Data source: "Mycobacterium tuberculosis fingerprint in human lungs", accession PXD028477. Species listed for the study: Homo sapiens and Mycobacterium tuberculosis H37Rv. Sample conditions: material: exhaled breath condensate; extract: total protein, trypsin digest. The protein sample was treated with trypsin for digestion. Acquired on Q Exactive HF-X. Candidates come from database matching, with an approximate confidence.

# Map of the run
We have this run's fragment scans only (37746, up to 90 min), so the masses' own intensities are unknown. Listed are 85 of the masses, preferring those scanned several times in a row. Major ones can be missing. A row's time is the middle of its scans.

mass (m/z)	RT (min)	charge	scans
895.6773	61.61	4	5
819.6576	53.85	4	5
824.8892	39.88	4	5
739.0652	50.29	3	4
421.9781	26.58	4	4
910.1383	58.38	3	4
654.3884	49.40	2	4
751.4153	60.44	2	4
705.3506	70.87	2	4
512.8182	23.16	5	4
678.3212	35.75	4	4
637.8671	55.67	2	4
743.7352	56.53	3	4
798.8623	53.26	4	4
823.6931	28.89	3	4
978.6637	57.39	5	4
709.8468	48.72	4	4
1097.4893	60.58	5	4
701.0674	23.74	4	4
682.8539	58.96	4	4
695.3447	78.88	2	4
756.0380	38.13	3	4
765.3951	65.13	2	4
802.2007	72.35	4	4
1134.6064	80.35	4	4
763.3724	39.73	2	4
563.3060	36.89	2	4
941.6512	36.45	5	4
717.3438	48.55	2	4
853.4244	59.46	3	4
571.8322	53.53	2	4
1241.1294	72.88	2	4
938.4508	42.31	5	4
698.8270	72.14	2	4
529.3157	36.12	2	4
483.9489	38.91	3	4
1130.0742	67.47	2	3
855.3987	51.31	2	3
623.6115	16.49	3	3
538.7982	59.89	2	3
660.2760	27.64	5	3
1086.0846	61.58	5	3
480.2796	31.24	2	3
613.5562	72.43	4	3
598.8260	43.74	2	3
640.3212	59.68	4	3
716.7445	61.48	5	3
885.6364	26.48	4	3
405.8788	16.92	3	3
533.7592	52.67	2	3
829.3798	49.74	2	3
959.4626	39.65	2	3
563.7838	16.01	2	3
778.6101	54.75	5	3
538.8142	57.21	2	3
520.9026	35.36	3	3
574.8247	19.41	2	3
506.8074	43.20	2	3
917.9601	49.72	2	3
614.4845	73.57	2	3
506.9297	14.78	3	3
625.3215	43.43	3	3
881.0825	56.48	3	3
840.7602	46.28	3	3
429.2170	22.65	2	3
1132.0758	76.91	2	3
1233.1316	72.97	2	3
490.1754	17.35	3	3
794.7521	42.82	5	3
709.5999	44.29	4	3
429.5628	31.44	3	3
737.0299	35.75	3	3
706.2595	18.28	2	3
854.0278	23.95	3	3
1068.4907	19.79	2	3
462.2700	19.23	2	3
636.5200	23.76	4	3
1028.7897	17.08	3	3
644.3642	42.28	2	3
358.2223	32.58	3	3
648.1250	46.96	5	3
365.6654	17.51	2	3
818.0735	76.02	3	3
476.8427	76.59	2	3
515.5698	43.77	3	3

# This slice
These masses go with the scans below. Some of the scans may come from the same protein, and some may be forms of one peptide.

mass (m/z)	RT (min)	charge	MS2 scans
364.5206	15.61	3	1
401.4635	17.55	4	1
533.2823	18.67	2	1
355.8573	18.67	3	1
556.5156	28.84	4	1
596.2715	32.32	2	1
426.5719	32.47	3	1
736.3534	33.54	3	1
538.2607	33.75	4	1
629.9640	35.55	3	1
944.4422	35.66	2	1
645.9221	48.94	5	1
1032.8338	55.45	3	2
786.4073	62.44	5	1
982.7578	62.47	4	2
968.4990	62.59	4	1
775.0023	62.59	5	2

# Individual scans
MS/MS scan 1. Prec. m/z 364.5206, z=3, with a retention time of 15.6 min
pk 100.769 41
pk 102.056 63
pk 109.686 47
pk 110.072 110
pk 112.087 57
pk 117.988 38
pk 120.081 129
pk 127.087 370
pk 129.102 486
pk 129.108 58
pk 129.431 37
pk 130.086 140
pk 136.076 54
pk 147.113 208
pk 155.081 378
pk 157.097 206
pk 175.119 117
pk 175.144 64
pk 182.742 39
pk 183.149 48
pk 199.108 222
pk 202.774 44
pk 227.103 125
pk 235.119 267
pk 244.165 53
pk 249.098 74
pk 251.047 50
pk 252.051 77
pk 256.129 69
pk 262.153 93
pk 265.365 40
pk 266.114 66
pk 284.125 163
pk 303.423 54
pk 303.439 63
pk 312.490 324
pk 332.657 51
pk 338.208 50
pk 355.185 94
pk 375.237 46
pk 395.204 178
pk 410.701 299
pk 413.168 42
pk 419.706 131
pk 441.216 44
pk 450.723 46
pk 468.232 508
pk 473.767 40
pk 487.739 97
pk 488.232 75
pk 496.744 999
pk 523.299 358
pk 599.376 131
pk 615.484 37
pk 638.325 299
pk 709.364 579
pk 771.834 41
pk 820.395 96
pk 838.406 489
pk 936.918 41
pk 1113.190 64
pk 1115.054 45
Marked peaks: 175.119 = y1, 523.299 = y3, 262.153 = y3(2+), 638.325 = y4, 709.364 = y5, 355.185 = y5(2+), 838.406 = y6, 419.706 = y6(2+), 468.232 = y7(2+), 312.490 = y7(3+), 496.744 = y8(2+), 157.097 = b2, 820.395 = y6-H2O, 410.701 = y6-H2O(2+), 487.739 = y8-H2O(2+), 488.232 = y8-NH3(2+), 129.102 = a2, 127.087 = int. GP-CO, 155.081 = int. GP, 199.108 = int. PE-CO, 227.103 = int. PE, 266.114 = int. GPE-H2O, 284.125 = int. GPE, 413.168 = int. PEAD, 102.056 = E immonium, 112.087 = R-NH3 immonium, 136.076 = Y immonium
Likeliest peptide: VGPEADK[+57.0215]YR - 30% or none of these - 70%
Protein: Fibrinogen gamma chain (FGG, P02679), if the peptide is right

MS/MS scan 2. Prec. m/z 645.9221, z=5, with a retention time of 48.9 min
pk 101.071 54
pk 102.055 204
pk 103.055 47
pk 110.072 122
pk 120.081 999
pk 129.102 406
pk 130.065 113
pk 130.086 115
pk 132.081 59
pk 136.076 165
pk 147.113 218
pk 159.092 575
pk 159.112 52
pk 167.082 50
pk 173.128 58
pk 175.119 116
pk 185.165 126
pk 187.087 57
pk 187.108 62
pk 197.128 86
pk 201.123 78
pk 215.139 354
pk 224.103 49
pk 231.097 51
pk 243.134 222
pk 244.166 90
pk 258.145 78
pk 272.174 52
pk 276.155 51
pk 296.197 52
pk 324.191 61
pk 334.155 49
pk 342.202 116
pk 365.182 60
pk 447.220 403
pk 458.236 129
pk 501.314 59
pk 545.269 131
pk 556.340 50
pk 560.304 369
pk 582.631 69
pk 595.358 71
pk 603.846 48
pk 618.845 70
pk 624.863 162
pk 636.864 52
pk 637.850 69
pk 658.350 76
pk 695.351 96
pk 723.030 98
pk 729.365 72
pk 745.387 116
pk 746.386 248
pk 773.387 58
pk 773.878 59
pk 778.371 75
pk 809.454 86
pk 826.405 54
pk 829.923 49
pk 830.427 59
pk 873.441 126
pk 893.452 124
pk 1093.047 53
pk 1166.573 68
Marked peaks: 147.113 = y1, 276.155 = y2, 447.220 = y4, 560.304 = y5, 746.386 = y6, 893.452 = y7, 773.878 = b12(2+), 830.427 = b13(2+), 778.371 = b20(3+), 129.102 = y1-H2O, 130.086 = y1-NH3, 258.145 = y2-H2O, 187.087 = y3-NH3(2+), 729.365 = y6-NH3, 365.182 = y6-NH3(2+), 159.112 = a1, 173.128 = int. LS-CO, 201.123 = int. LS, 231.097 = int. TE, 334.155 = int. FW, 101.071 = Q immonium, 102.055 = E immonium, 110.072 = H immonium, 120.081 = F immonium, 136.076 = Y immonium, 159.092 = W immonium
Likeliest peptide: K[+58.0055]NWIQYKEGFGHLSPTGTTEFWLGNEK - 25% or KNWIQYK[+58.0055]EGFGHLSPTGTTEFWLGNEK - 15% or none of these - 60%
Protein: Fibrinogen gamma chain (FGG, P02679), if the peptide is right

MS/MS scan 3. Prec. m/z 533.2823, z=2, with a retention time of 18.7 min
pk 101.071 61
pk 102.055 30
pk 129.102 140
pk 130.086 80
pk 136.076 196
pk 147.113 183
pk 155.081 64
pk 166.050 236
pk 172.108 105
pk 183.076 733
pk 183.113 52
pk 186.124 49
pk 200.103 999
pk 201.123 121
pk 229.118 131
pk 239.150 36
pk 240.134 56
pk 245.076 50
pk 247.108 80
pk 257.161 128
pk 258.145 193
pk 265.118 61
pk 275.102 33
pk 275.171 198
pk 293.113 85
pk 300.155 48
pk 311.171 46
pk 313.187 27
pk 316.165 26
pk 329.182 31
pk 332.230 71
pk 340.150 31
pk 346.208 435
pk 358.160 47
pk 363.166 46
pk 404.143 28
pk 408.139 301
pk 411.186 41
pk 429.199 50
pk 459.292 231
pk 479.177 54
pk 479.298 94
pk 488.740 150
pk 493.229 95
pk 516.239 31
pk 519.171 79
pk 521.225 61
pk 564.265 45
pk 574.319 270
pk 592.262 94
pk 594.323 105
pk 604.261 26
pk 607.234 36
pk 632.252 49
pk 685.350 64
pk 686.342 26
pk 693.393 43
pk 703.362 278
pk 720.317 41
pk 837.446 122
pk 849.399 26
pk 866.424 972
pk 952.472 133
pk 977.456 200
Marked peaks: 147.113 = y1, 332.230 = y2, 479.298 = y3, 594.323 = y4, 693.393 = y5, 837.446 = y7, 952.472 = y8, 229.118 = b2, 129.102 = y1-H2O, 130.086 = y1-NH3, 201.123 = a2, 258.145 = a3
Likeliest peptide: LDGSVDFK[+57.0215]K - 40% or none of these - 60%
Protein: Fibrinogen gamma chain (FGG, P02679), if the peptide is right

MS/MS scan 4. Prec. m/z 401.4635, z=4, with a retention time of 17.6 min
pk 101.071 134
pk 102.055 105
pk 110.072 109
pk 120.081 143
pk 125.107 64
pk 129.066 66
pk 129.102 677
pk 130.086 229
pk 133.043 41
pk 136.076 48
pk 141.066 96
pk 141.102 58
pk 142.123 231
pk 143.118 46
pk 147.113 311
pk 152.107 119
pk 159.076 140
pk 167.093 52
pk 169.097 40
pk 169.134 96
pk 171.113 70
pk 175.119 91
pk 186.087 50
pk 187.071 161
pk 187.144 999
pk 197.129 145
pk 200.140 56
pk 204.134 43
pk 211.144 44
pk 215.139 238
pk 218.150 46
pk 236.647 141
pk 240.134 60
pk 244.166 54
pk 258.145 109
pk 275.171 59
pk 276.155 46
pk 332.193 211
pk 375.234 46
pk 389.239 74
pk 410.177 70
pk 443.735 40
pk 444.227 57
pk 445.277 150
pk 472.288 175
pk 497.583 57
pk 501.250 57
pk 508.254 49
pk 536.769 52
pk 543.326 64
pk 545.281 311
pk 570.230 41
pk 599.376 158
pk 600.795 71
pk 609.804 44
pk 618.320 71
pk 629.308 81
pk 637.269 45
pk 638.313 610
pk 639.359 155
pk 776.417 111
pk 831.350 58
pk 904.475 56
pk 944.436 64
Marked peaks: 147.113 = y1, 218.150 = y2, 275.171 = y3, 332.193 = y4, 445.277 = y5, 639.359 = y6, 776.417 = y7, 904.475 = y8, 545.281 = y10(2+), 609.804 = y11(2+), 638.313 = y12(2+), 215.139 = b2, 129.102 = y1-H2O, 130.086 = y1-NH3, 200.140 = y2-H2O, 258.145 = y3-NH3, 444.227 = y8-NH3(2+), 508.254 = y9-NH3(2+), 536.769 = y10-NH3(2+), 600.795 = y11-H2O(2+), 629.308 = y12-H2O(2+), 197.129 = b2-H2O, 187.144 = a2, 129.066 = int. GA, 143.118 = int. IG-CO, 159.076 = int. GE-CO, 171.113 = int. IG, 186.087 = int. GQ, 187.071 = int. GE, 101.071 = Q immonium, 102.055 = E immonium, 110.072 = H immonium
Likeliest peptide: LTIGEGQQHH[+57.0215]LGGAK - 85% or none of these - 15%
Protein: Fibrinogen gamma chain (FGG, P02679)

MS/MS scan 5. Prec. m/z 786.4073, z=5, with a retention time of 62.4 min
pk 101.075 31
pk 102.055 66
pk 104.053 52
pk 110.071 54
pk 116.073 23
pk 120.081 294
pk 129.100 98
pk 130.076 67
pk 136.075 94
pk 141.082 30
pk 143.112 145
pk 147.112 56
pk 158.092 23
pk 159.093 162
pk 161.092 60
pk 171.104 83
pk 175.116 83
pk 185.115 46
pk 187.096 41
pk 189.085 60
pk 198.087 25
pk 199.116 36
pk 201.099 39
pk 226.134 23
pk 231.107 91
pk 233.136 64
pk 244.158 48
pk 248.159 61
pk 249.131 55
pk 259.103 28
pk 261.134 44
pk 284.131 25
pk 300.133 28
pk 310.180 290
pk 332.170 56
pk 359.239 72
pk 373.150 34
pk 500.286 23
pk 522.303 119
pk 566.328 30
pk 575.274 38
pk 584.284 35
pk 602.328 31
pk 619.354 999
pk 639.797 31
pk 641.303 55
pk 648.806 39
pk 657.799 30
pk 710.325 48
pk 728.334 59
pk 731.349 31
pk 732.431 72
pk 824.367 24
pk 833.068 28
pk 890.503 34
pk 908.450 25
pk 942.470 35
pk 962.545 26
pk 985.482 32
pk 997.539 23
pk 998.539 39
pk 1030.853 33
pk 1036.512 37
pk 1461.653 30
Marked peaks: 175.116 = y1, 359.239 = y3, 522.303 = y4, 619.354 = y5, 310.180 = y5(2+), 732.431 = y6, 890.503 = y8, 641.303 = b6, 728.334 = b7, 657.799 = b13(2+), 1461.653 = b14, 824.367 = b15(2+), 158.092 = y1-NH3, 602.328 = y5-NH3, 373.150 = b4-H2O, 710.325 = b7-H2O, 584.284 = b12-H2O(2+), 648.806 = b13-H2O(2+), 102.055 = a1, 161.092 = int. ST-CO, 189.085 = int. ST, 110.071 = H immonium, 120.081 = F immonium, 136.075 = Y immonium, 159.093 = W immonium
Likeliest peptide: EGFGHLSPTGTTEFWLGNEK[+57.0215]IHLISTQSAIPYALR - 30% or EGFGHLSPTGTTEFWLGNEKIH[+57.0215]LISTQSAIPYALR - 10% or none of these - 60%
Protein: Fibrinogen gamma chain (FGG, P02679), if the peptide is right

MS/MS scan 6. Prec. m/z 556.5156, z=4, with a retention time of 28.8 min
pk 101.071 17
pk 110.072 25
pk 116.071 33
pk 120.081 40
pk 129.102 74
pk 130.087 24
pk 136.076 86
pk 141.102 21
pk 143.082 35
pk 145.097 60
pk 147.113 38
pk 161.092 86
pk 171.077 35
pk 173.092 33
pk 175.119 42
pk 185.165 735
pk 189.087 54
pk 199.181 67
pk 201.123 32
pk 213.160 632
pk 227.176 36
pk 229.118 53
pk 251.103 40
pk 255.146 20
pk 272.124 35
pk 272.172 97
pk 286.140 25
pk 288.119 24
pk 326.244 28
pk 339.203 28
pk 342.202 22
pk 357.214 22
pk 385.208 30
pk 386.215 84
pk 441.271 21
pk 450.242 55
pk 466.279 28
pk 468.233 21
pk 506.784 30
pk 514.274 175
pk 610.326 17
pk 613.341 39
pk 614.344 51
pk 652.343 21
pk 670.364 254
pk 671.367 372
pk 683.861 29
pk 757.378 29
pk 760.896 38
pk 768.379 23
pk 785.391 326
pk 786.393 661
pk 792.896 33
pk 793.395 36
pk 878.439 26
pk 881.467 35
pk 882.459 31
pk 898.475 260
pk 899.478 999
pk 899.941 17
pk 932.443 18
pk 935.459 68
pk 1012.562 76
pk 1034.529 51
Marked peaks: 175.119 = y1, 466.279 = y3, 652.343 = y5, 878.439 = y7, 935.459 = y8, 468.233 = y8(2+), 1034.529 = y9, 610.326 = y10(2+), 683.861 = y11(2+), 757.378 = y12(2+), 792.896 = y13(2+), 189.087 = b2, 760.896 = y13-CH4SO(2+), 171.077 = b2-H2O, 272.124 = b3-H2O, 161.092 = a2, 120.081 = F immonium, 136.076 = Y immonium, 793.395 = y13(2+) M+1
Likeliest peptide: TSTADYAM[+15.9949]FK[+57.0215]VGPEADKYR - 40% or none of these - 60%
Protein: Fibrinogen gamma chain (FGG, P02679), if the peptide is right

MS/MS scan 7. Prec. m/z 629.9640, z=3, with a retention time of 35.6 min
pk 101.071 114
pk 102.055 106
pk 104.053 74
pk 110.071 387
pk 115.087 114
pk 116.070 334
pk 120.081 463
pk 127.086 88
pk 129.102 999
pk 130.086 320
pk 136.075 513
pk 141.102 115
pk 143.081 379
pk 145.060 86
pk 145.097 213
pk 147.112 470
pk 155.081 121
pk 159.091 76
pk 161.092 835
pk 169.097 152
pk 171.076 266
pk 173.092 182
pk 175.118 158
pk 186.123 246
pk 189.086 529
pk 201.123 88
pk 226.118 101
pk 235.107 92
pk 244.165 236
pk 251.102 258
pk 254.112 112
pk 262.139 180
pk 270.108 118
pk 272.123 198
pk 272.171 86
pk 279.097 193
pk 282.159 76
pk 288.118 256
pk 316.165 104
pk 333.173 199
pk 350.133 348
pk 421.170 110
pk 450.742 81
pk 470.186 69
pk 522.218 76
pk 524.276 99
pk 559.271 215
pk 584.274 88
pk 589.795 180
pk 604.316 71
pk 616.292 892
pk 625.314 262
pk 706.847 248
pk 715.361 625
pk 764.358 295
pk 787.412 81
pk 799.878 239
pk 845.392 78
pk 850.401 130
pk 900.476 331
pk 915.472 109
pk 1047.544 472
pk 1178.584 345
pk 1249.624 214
Marked peaks: 147.112 = y1, 262.139 = y2, 333.173 = y3, 559.271 = y5, 616.292 = y6, 715.361 = y7, 900.476 = y8, 450.742 = y8(2+), 1047.544 = y9, 524.276 = y9(2+), 1178.584 = y10, 589.795 = y10(2+), 1249.624 = y11, 625.314 = y11(2+), 706.847 = y12(2+), 764.358 = y13(2+), 799.878 = y14(2+), 850.401 = y15(2+), 189.086 = b2, 129.102 = y1-H2O, 130.086 = y1-NH3, 171.076 = b2-H2O, 272.123 = b3-H2O, 161.092 = a2, 127.086 = int. GP-CO, 145.097 = int. TA-CO, 155.081 = int. GP, 173.092 = int. TA, 235.107 = int. YA, 251.102 = int. DY-CO, 270.108 = int. TAD-H2O, 279.097 = int. DY, 288.118 = int. TAD, 350.133 = int. ADY, 421.170 = int. ADYA, 102.055 = E immonium, 104.053 = M immonium, 120.081 = F immonium, 136.075 = Y immonium
Likeliest peptide: TSTADYAMFK[+57.0215]VGPEADK - 90%
Protein: Fibrinogen gamma chain (FGG, P02679)

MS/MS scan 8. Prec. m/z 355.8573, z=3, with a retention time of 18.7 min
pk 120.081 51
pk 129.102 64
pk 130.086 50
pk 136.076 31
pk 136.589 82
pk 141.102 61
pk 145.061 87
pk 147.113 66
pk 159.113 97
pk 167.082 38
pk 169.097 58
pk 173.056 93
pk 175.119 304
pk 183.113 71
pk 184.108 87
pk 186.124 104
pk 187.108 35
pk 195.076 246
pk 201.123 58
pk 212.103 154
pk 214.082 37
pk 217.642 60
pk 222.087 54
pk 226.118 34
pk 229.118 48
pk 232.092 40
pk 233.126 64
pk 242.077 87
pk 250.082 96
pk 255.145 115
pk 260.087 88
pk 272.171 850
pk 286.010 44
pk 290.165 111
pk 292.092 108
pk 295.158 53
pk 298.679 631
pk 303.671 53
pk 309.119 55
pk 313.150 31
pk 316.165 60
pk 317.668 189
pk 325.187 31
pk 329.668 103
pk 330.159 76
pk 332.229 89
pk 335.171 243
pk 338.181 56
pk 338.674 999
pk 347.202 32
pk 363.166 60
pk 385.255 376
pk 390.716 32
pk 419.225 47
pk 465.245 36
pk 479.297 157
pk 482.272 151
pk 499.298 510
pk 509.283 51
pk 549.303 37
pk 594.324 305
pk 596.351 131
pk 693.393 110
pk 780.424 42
Marked peaks: 147.113 = y1, 332.229 = y2, 479.297 = y3, 594.324 = y4, 693.393 = y5, 347.202 = y5(2+), 780.424 = y6, 390.716 = y6(2+), 419.225 = y7(2+), 229.118 = b2, 129.102 = y1-H2O, 130.086 = y1-NH3, 201.123 = a2, 120.081 = F immonium
Likeliest peptide: LDGSVDFK[+57.0215]K - 40% or none of these - 60%
Protein: Fibrinogen gamma chain (FGG, P02679), if the peptide is right

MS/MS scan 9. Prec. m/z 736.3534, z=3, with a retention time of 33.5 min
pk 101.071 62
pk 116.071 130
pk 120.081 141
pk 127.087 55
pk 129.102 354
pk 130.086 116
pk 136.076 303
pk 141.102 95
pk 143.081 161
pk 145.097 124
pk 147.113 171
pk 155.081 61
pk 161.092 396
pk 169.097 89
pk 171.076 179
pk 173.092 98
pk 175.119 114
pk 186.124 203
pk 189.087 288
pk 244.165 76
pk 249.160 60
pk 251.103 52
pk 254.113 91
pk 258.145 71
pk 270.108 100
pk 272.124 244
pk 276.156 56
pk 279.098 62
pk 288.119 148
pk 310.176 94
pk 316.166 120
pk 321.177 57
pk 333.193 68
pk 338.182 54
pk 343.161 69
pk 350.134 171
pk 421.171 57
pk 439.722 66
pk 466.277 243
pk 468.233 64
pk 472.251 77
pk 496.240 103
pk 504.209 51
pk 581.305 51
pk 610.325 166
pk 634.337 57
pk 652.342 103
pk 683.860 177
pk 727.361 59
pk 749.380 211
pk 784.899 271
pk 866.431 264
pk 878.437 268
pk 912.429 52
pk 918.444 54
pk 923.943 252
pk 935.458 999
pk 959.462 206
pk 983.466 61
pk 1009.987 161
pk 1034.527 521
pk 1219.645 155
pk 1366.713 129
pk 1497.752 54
Relative to scan 7, this peptide measures about 319.17 Da heavier. Shared peaks include scan 7's b2. Shifted by that mass: scan 7's y1 to 466.277 (y3 here), y2 to 581.305 (y4 here), y3 to 652.342 (y5 here), y5 to 878.437 (y7 here), y6 to 935.458 (y8 here).
Marked peaks: 175.119 = y1, 338.182 = y2, 466.277 = y3, 581.305 = y4, 652.342 = y5, 878.437 = y7, 439.722 = y7(2+), 935.458 = y8, 468.233 = y8(2+), 1034.527 = y9, 1219.645 = y10, 610.325 = y10(2+), 1366.713 = y11, 683.860 = y11(2+), 1497.752 = y12, 749.380 = y12(2+), 784.899 = y13(2+), 866.431 = y14(2+), 923.943 = y15(2+), 959.462 = y16(2+), 1009.987 = y17(2+), 189.087 = b2, 634.337 = y5-H2O, 171.076 = b2-H2O, 272.124 = b3-H2O, 343.161 = b4-H2O, 161.092 = a2, 127.087 = int. GP-CO, 145.097 = int. TA-CO, 155.081 = int. GP, 173.092 = int. TA, 251.103 = int. DY-CO, 270.108 = int. TAD-H2O, 279.098 = int. DY, 288.119 = int. TAD, 333.193 = int. FK[+57.0215], 350.134 = int. ADY, 421.171 = int. ADYA, 120.081 = F immonium, 136.076 = Y immonium
Likeliest peptide: TSTADYAMFK[+57.0215]VGPEADKYR - 90%
Protein: Fibrinogen gamma chain (FGG, P02679)

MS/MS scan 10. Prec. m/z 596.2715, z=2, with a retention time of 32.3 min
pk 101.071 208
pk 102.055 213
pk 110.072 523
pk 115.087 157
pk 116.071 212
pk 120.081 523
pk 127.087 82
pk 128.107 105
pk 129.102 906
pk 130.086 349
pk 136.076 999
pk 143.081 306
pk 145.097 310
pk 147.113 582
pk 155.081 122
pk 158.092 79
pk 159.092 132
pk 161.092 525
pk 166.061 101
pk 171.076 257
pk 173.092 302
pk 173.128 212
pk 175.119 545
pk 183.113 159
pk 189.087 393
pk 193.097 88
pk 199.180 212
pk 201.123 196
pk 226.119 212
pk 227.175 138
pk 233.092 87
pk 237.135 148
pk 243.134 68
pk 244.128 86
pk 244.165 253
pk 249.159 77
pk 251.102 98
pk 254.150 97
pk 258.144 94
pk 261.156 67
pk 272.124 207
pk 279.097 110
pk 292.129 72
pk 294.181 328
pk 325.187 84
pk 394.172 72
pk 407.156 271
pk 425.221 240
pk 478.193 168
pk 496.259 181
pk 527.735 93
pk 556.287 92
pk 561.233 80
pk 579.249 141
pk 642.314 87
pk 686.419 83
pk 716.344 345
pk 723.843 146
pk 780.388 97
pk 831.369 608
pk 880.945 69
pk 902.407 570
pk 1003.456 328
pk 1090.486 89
Marked peaks: 147.113 = y1, 294.181 = y2, 425.221 = y3, 496.259 = y4, 831.369 = y6, 902.407 = y7, 1003.456 = y8, 1090.486 = y9, 189.087 = b2, 129.102 = y1-H2O, 130.086 = y1-NH3, 171.076 = b2-H2O, 272.124 = b3-H2O, 161.092 = a2, 145.097 = int. TA-CO, 155.081 = int. TA-H2O, 173.092 = int. TA, 407.156 = int. AD[+57.0215]Y, 478.193 = int. AD[+57.0215]YA, 120.081 = F immonium, 136.076 = Y immonium
Likeliest peptide: TSTAD[+57.0215]YAMFK - 35% or none of these - 65%
Protein: Fibrinogen gamma chain (FGG, P02679), if the peptide is right

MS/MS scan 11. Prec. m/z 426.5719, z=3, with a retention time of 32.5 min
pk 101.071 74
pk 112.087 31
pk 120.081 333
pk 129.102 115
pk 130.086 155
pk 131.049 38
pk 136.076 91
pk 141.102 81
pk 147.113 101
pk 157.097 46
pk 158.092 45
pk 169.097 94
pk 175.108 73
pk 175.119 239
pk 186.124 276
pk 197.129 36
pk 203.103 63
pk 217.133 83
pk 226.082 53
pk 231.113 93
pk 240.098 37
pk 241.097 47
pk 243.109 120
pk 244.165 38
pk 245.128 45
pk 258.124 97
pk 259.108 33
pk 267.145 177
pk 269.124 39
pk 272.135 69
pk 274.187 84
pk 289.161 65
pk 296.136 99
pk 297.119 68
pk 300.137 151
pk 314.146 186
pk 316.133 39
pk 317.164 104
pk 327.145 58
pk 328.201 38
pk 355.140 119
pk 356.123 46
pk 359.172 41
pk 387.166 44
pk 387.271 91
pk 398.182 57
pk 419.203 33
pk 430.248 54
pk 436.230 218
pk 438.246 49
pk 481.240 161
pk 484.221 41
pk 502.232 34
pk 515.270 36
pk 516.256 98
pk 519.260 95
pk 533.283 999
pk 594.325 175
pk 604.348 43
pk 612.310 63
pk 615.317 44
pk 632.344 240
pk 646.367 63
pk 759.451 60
Marked peaks: 175.119 = y1, 289.161 = y2, 436.230 = y3, 533.283 = y4, 267.145 = y4(2+), 646.367 = y5, 759.451 = y6, 203.103 = b2, 519.260 = b4, 632.344 = b5, 158.092 = y1-NH3, 272.135 = y2-NH3, 419.203 = y3-NH3, 515.270 = y4-H2O, 516.256 = y4-NH3, 316.133 = b3-H2O, 502.232 = b4-NH3, 615.317 = b5-NH3, 175.108 = a2, 604.348 = a5, 217.133 = int. PF-CO, 245.128 = int. PF, 317.164 = int. MK[+57.0215], 359.172 = int. PFN, 430.248 = int. MK[+57.0215]I, 112.087 = R-NH3 immonium, 120.081 = F immonium
Likeliest peptide: TTMK[+57.0215]IIPFNR - 75% or none of these - 25%
Protein: Fibrinogen gamma chain (FGG, P02679), if the peptide is right

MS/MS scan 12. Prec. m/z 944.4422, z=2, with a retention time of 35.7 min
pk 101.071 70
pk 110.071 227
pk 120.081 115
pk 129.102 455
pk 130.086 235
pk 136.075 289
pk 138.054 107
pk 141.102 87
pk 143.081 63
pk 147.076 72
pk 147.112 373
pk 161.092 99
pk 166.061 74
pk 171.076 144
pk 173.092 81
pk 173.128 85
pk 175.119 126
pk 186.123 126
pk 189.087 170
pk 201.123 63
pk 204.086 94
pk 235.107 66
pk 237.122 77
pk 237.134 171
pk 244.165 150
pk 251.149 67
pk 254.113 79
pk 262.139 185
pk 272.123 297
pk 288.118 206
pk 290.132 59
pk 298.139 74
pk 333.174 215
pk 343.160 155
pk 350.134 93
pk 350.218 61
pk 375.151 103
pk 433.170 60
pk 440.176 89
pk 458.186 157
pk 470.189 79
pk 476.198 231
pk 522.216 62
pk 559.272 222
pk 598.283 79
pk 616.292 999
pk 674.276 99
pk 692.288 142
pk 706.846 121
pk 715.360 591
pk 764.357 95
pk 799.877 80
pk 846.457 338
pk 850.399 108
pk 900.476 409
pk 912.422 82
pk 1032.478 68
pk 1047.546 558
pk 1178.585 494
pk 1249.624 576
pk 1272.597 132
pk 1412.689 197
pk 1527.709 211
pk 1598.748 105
Same neutral mass as scan 7, in a different charge state and at about the same time. Shared peaks include scan 7's y8, y9, y10, y11, y12(2+), y13(2+), y14(2+) and y15(2+).
Marked peaks: 147.112 = y1, 262.139 = y2, 333.174 = y3, 559.272 = y5, 616.292 = y6, 715.360 = y7, 900.476 = y8, 1047.546 = y9, 1178.585 = y10, 1249.624 = y11, 1412.689 = y12, 706.846 = y12(2+), 1527.709 = y13, 764.357 = y13(2+), 1598.748 = y14, 799.877 = y14(2+), 850.399 = y15(2+), 189.087 = b2, 290.132 = b3, 476.198 = b5, 1272.597 = b11, 129.102 = y1-H2O, 130.086 = y1-NH3, 598.283 = y6-H2O, 171.076 = b2-H2O, 272.123 = b3-H2O, 343.160 = b4-H2O, 458.186 = b5-H2O, 692.288 = b7-H2O, 161.092 = a2, 173.092 = int. TA, 235.107 = int. YA, 288.118 = int. TAD, 298.139 = int. PEA, 350.134 = int. ADY, 375.151 = int. STAD, 120.081 = F immonium, 136.075 = Y immonium
Likeliest peptide: TSTADYAMFK[+57.0215]VGPEADK - 90%
Protein: Fibrinogen gamma chain (FGG, P02679)

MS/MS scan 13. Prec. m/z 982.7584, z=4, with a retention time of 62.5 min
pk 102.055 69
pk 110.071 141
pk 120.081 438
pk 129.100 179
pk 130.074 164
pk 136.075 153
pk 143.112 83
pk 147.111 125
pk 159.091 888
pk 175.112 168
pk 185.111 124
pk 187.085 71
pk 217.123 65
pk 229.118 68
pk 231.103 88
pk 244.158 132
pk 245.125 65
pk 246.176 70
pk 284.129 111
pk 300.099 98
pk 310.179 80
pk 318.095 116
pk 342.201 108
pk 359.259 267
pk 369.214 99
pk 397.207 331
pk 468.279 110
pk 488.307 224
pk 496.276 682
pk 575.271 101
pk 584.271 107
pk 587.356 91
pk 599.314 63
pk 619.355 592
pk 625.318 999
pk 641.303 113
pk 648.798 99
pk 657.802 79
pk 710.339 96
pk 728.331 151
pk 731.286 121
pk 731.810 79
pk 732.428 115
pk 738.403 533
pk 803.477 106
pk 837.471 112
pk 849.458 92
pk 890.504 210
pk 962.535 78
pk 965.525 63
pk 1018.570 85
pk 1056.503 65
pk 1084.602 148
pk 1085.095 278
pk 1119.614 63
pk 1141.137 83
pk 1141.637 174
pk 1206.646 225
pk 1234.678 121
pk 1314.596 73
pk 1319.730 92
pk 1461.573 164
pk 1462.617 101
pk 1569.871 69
Marked peaks: 619.355 = y5, 310.179 = y5(2+), 803.477 = y7, 890.504 = y8, 1018.570 = y9, 1119.614 = y10, 1206.646 = y11, 1319.730 = y12, 1569.871 = y14, 1084.602 = y19(2+), 1141.137 = y20(2+), 641.303 = b6, 728.331 = b7, 1314.596 = b13, 657.802 = b13(2+), 584.271 = b12-H2O(2+), 648.798 = b13-H2O(2+), 102.055 = a1, 369.214 = int. SAIP, 110.071 = H immonium, 120.081 = F immonium, 136.075 = Y immonium, 159.091 = W immonium, 1085.095 = y19(2+) M+1, 1141.637 = y20(2+) M+1
Likeliest peptide: EGFGHLSPTGTTEFWLGNEK[+57.0215]IHLISTQSAIPYALR - 35% or none of these - 65%
Protein: Fibrinogen gamma chain (FGG, P02679), if the peptide is right

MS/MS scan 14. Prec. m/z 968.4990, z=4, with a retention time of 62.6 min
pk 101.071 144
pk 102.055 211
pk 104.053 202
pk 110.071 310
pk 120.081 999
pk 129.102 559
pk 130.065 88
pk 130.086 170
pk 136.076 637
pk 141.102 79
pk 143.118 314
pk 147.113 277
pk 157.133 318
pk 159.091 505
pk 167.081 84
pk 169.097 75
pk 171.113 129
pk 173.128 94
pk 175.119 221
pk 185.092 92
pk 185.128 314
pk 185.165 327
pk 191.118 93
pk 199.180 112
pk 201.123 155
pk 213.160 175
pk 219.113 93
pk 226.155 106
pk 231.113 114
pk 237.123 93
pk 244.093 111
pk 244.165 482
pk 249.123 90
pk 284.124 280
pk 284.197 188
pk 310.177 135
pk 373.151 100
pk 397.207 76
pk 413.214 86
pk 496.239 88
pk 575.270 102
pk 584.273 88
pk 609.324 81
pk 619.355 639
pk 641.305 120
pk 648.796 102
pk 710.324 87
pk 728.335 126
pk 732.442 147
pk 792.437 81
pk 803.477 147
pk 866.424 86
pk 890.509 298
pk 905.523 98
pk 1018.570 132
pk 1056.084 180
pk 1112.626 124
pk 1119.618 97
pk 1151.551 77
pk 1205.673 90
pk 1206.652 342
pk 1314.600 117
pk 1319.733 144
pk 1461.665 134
Marked peaks: 175.119 = y1, 619.355 = y5, 732.442 = y6, 803.477 = y7, 890.509 = y8, 1018.570 = y9, 1119.618 = y10, 1206.652 = y11, 1319.733 = y12, 1056.084 = y19(2+), 1112.626 = y20(2+), 1205.673 = y21(2+), 641.305 = b6, 728.335 = b7, 1314.600 = b13, 1461.665 = b14, 1151.551 = b21(2+), 373.151 = b4-H2O, 710.324 = b7-H2O, 584.273 = b12-H2O(2+), 648.796 = b13-H2O(2+), 102.055 = a1, 143.118 = int. LG-CO, 157.133 = int. AI-CO, 167.081 = int. SP-H2O, 171.113 = int. LG, 173.128 = int. LS-CO, 185.092 = int. SP, 185.128 = int. AI, 201.123 = int. LS, 244.093 = int. NE, 101.071 = Q immonium, 110.071 = H immonium, 120.081 = F immonium, 136.076 = Y immonium, 159.091 = W immonium
Likeliest peptide: EGFGHLSPTGTTEFWLGNEKIHLISTQSAIPYALR - 90%
Protein: Fibrinogen gamma chain (FGG, P02679)

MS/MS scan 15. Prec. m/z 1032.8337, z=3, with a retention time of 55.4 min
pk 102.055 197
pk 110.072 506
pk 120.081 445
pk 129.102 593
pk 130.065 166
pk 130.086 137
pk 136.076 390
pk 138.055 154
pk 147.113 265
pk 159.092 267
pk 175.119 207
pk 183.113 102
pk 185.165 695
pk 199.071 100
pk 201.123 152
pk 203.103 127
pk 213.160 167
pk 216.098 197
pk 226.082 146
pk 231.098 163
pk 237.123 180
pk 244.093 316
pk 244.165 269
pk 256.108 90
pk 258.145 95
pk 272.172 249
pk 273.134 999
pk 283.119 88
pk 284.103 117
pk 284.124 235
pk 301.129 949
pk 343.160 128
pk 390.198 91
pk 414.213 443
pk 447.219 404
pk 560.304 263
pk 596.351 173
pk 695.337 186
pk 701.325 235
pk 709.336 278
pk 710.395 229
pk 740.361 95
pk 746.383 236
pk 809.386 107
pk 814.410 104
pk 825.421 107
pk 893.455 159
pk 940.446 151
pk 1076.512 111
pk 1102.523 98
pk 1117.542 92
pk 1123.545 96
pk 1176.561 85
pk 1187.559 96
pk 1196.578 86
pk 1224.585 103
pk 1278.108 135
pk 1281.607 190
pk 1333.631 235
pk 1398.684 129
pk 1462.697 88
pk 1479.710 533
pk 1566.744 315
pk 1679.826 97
Marked peaks: 147.113 = y1, 390.198 = y3, 447.219 = y4, 560.304 = y5, 746.383 = y6, 893.455 = y7, 1123.545 = y9, 1224.585 = y10, 1281.607 = y11, 1479.710 = y13, 740.361 = y13(2+), 1566.744 = y14, 1679.826 = y15, 1196.578 = y21(2+), 1278.108 = y22(2+), 1398.684 = y24(2+), 301.129 = b2, 414.213 = b3, 1076.512 = b8, 709.336 = b11(2+), 809.386 = b13(2+), 1102.523 = b19(2+), 129.102 = y1-H2O, 130.086 = y1-NH3, 258.145 = y2-H2O, 1333.631 = y23-NH3(2+), 283.119 = b2-H2O, 284.103 = b2-NH3, 273.134 = a2, 183.113 = int. LS-H2O, 201.123 = int. LS, 203.103 = int. TT, 216.098 = int. NE-CO, 226.082 = int. NE-H2O, 231.098 = int. TE, 244.093 = int. NE, 343.160 = int. SPTG, 102.055 = E immonium, 110.072 = H immonium, 120.081 = F immonium, 136.076 = Y immonium, 159.092 = W immonium
Likeliest peptide: NWIQYK[+57.0215]EGFGHLSPTGTTEFWLGNEK - 65% or NWIQYKE[+57.0215]GFGHLSPTGTTEFWLGNEK - 5% or none of these - 30%
Protein: Fibrinogen gamma chain (FGG, P02679), if the peptide is right

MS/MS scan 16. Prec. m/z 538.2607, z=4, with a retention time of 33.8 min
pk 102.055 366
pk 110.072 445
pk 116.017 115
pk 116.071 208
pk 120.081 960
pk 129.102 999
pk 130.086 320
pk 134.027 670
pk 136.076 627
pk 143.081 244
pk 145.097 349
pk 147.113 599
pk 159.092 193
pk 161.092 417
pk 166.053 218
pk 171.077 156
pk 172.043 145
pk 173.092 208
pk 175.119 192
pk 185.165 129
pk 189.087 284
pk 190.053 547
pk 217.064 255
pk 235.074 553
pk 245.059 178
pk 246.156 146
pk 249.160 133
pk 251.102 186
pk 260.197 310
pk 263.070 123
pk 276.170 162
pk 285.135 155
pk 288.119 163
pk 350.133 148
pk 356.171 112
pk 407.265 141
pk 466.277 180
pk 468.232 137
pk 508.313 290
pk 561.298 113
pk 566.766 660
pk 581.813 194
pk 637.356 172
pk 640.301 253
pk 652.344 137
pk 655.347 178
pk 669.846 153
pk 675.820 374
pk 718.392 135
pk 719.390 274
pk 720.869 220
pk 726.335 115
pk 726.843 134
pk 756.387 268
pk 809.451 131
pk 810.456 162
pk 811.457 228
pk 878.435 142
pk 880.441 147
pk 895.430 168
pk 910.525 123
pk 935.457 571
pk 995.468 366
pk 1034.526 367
Relative to scan 9, the neutral mass is about 57.02 Da lighter. The peaks in common include scan 9's b2, y1, y3, y5, y7, y8, y8(2+) and y9. Moved by the same mass, divided by the ion's charge: scan 9's y10(2+) to 581.813, y11(2+) to 655.347, y12(2+) to 720.869, y13(2+) to 756.387, y15(2+) to 895.430.
Marked peaks: 175.119 = y1, 466.277 = y3, 652.344 = y5, 878.435 = y7, 935.457 = y8, 468.232 = y8(2+), 1034.526 = y9, 581.813 = y10(2+), 655.347 = y11(2+), 720.869 = y12(2+), 756.387 = y13(2+), 895.430 = y15(2+), 189.087 = b2, 171.077 = b2-H2O, 161.092 = a2, 288.119 = int. TAD, 350.133 = int. ADY, 102.055 = E immonium, 120.081 = F immonium, 136.076 = Y immonium
Likeliest peptide: TSTADYAMFKVGPEADKYR - 99%
Protein: Fibrinogen gamma chain (FGG, P02679)

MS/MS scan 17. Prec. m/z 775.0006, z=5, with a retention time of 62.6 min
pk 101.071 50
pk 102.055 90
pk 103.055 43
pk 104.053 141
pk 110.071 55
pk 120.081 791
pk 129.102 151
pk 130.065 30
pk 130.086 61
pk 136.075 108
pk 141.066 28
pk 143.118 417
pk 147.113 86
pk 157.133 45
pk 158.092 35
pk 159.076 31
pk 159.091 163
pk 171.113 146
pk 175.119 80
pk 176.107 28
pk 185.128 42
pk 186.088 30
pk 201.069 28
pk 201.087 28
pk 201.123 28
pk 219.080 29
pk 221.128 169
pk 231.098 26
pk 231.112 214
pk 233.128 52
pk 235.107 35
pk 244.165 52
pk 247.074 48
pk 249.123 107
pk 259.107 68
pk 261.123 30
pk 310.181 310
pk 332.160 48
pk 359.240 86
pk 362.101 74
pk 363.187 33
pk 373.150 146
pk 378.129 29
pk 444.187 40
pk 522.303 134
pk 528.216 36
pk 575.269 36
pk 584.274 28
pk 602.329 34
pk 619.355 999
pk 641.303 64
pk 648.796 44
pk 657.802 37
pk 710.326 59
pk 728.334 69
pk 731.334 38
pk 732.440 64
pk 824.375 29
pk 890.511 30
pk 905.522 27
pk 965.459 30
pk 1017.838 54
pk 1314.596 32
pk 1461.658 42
The same neutral mass as scan 14, at another charge and at about the same time. Shared peaks include scan 14's b6, b7, b13, b14, y1, y5, y6 and y8.
Marked peaks: 175.119 = y1, 359.240 = y3, 522.303 = y4, 619.355 = y5, 310.181 = y5(2+), 732.440 = y6, 890.511 = y8, 528.216 = b5, 641.303 = b6, 728.334 = b7, 1314.596 = b13, 657.802 = b13(2+), 1461.658 = b14, 731.334 = b14(2+), 824.375 = b15(2+), 158.092 = y1-NH3, 602.329 = y5-NH3, 373.150 = b4-H2O, 710.326 = b7-H2O, 584.274 = b12-H2O(2+), 648.796 = b13-H2O(2+), 102.055 = a1, 159.076 = a2, 143.118 = int. LG-CO, 157.133 = int. AI-CO, 171.113 = int. LG, 185.128 = int. AI, 201.123 = int. LS, 231.098 = int. TE, 233.128 = int. PY-CO, 235.107 = int. YA, 261.123 = int. PY, 332.160 = int. PYA, 101.071 = Q immonium, 110.071 = H immonium, 120.081 = F immonium, 136.075 = Y immonium, 159.091 = W immonium
Likeliest peptide: EGFGHLSPTGTTEFWLGNEKIHLISTQSAIPYALR - 90%
Protein: Fibrinogen gamma chain (FGG, P02679)

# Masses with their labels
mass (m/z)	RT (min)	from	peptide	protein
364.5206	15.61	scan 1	VGPEADK[+57.0215]YR (only a guess)	FGG, if the peptide is right
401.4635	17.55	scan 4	LTIGEGQQHH[+57.0215]LGGAK	FGG
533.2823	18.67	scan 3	LDGSVDFK[+57.0215]K (only a guess)	FGG, if the peptide is right
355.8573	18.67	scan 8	LDGSVDFK[+57.0215]K (only a guess)	FGG, if the peptide is right
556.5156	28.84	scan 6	TSTADYAM[+15.9949]FK[+57.0215]VGPEADKYR (only a guess)	FGG, if the peptide is right
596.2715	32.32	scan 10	TSTAD[+57.0215]YAMFK (only a guess)	FGG, if the peptide is right
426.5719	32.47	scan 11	TTMK[+57.0215]IIPFNR (uncertain)	FGG, if the peptide is right
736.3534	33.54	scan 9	TSTADYAMFK[+57.0215]VGPEADKYR	FGG
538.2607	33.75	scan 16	TSTADYAMFKVGPEADKYR	FGG
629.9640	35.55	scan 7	TSTADYAMFK[+57.0215]VGPEADK	FGG
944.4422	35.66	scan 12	TSTADYAMFK[+57.0215]VGPEADK	FGG
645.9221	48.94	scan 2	K[+58.0055]NWIQYKEGFGHLSPTGTTEFWLGNEK (only a guess)	FGG, if the peptide is right
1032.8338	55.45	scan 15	NWIQYK[+57.0215]EGFGHLSPTGTTEFWLGNEK (uncertain)	FGG, if the peptide is right
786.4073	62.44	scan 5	EGFGHLSPTGTTEFWLGNEK[+57.0215]IHLISTQSAIPYALR (only a guess)	FGG, if the peptide is right
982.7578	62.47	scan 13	EGFGHLSPTGTTEFWLGNEK[+57.0215]IHLISTQSAIPYALR (only a guess)	FGG, if the peptide is right
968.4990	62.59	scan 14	EGFGHLSPTGTTEFWLGNEKIHLISTQSAIPYALR	FGG
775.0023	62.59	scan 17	EGFGHLSPTGTTEFWLGNEKIHLISTQSAIPYALR	FGG

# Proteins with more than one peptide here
- Scans 4, 7, 9, 12, 14, 16 and 17: 4 peptides of Fibrinogen gamma chain (FGG, P02679). These scans cover residues 239-273, 283-301 and 418-432 of its 453 residues. Scans 1, 2, 3, 5, 6, 8, 10, 11, 13 and 15 may belong here too.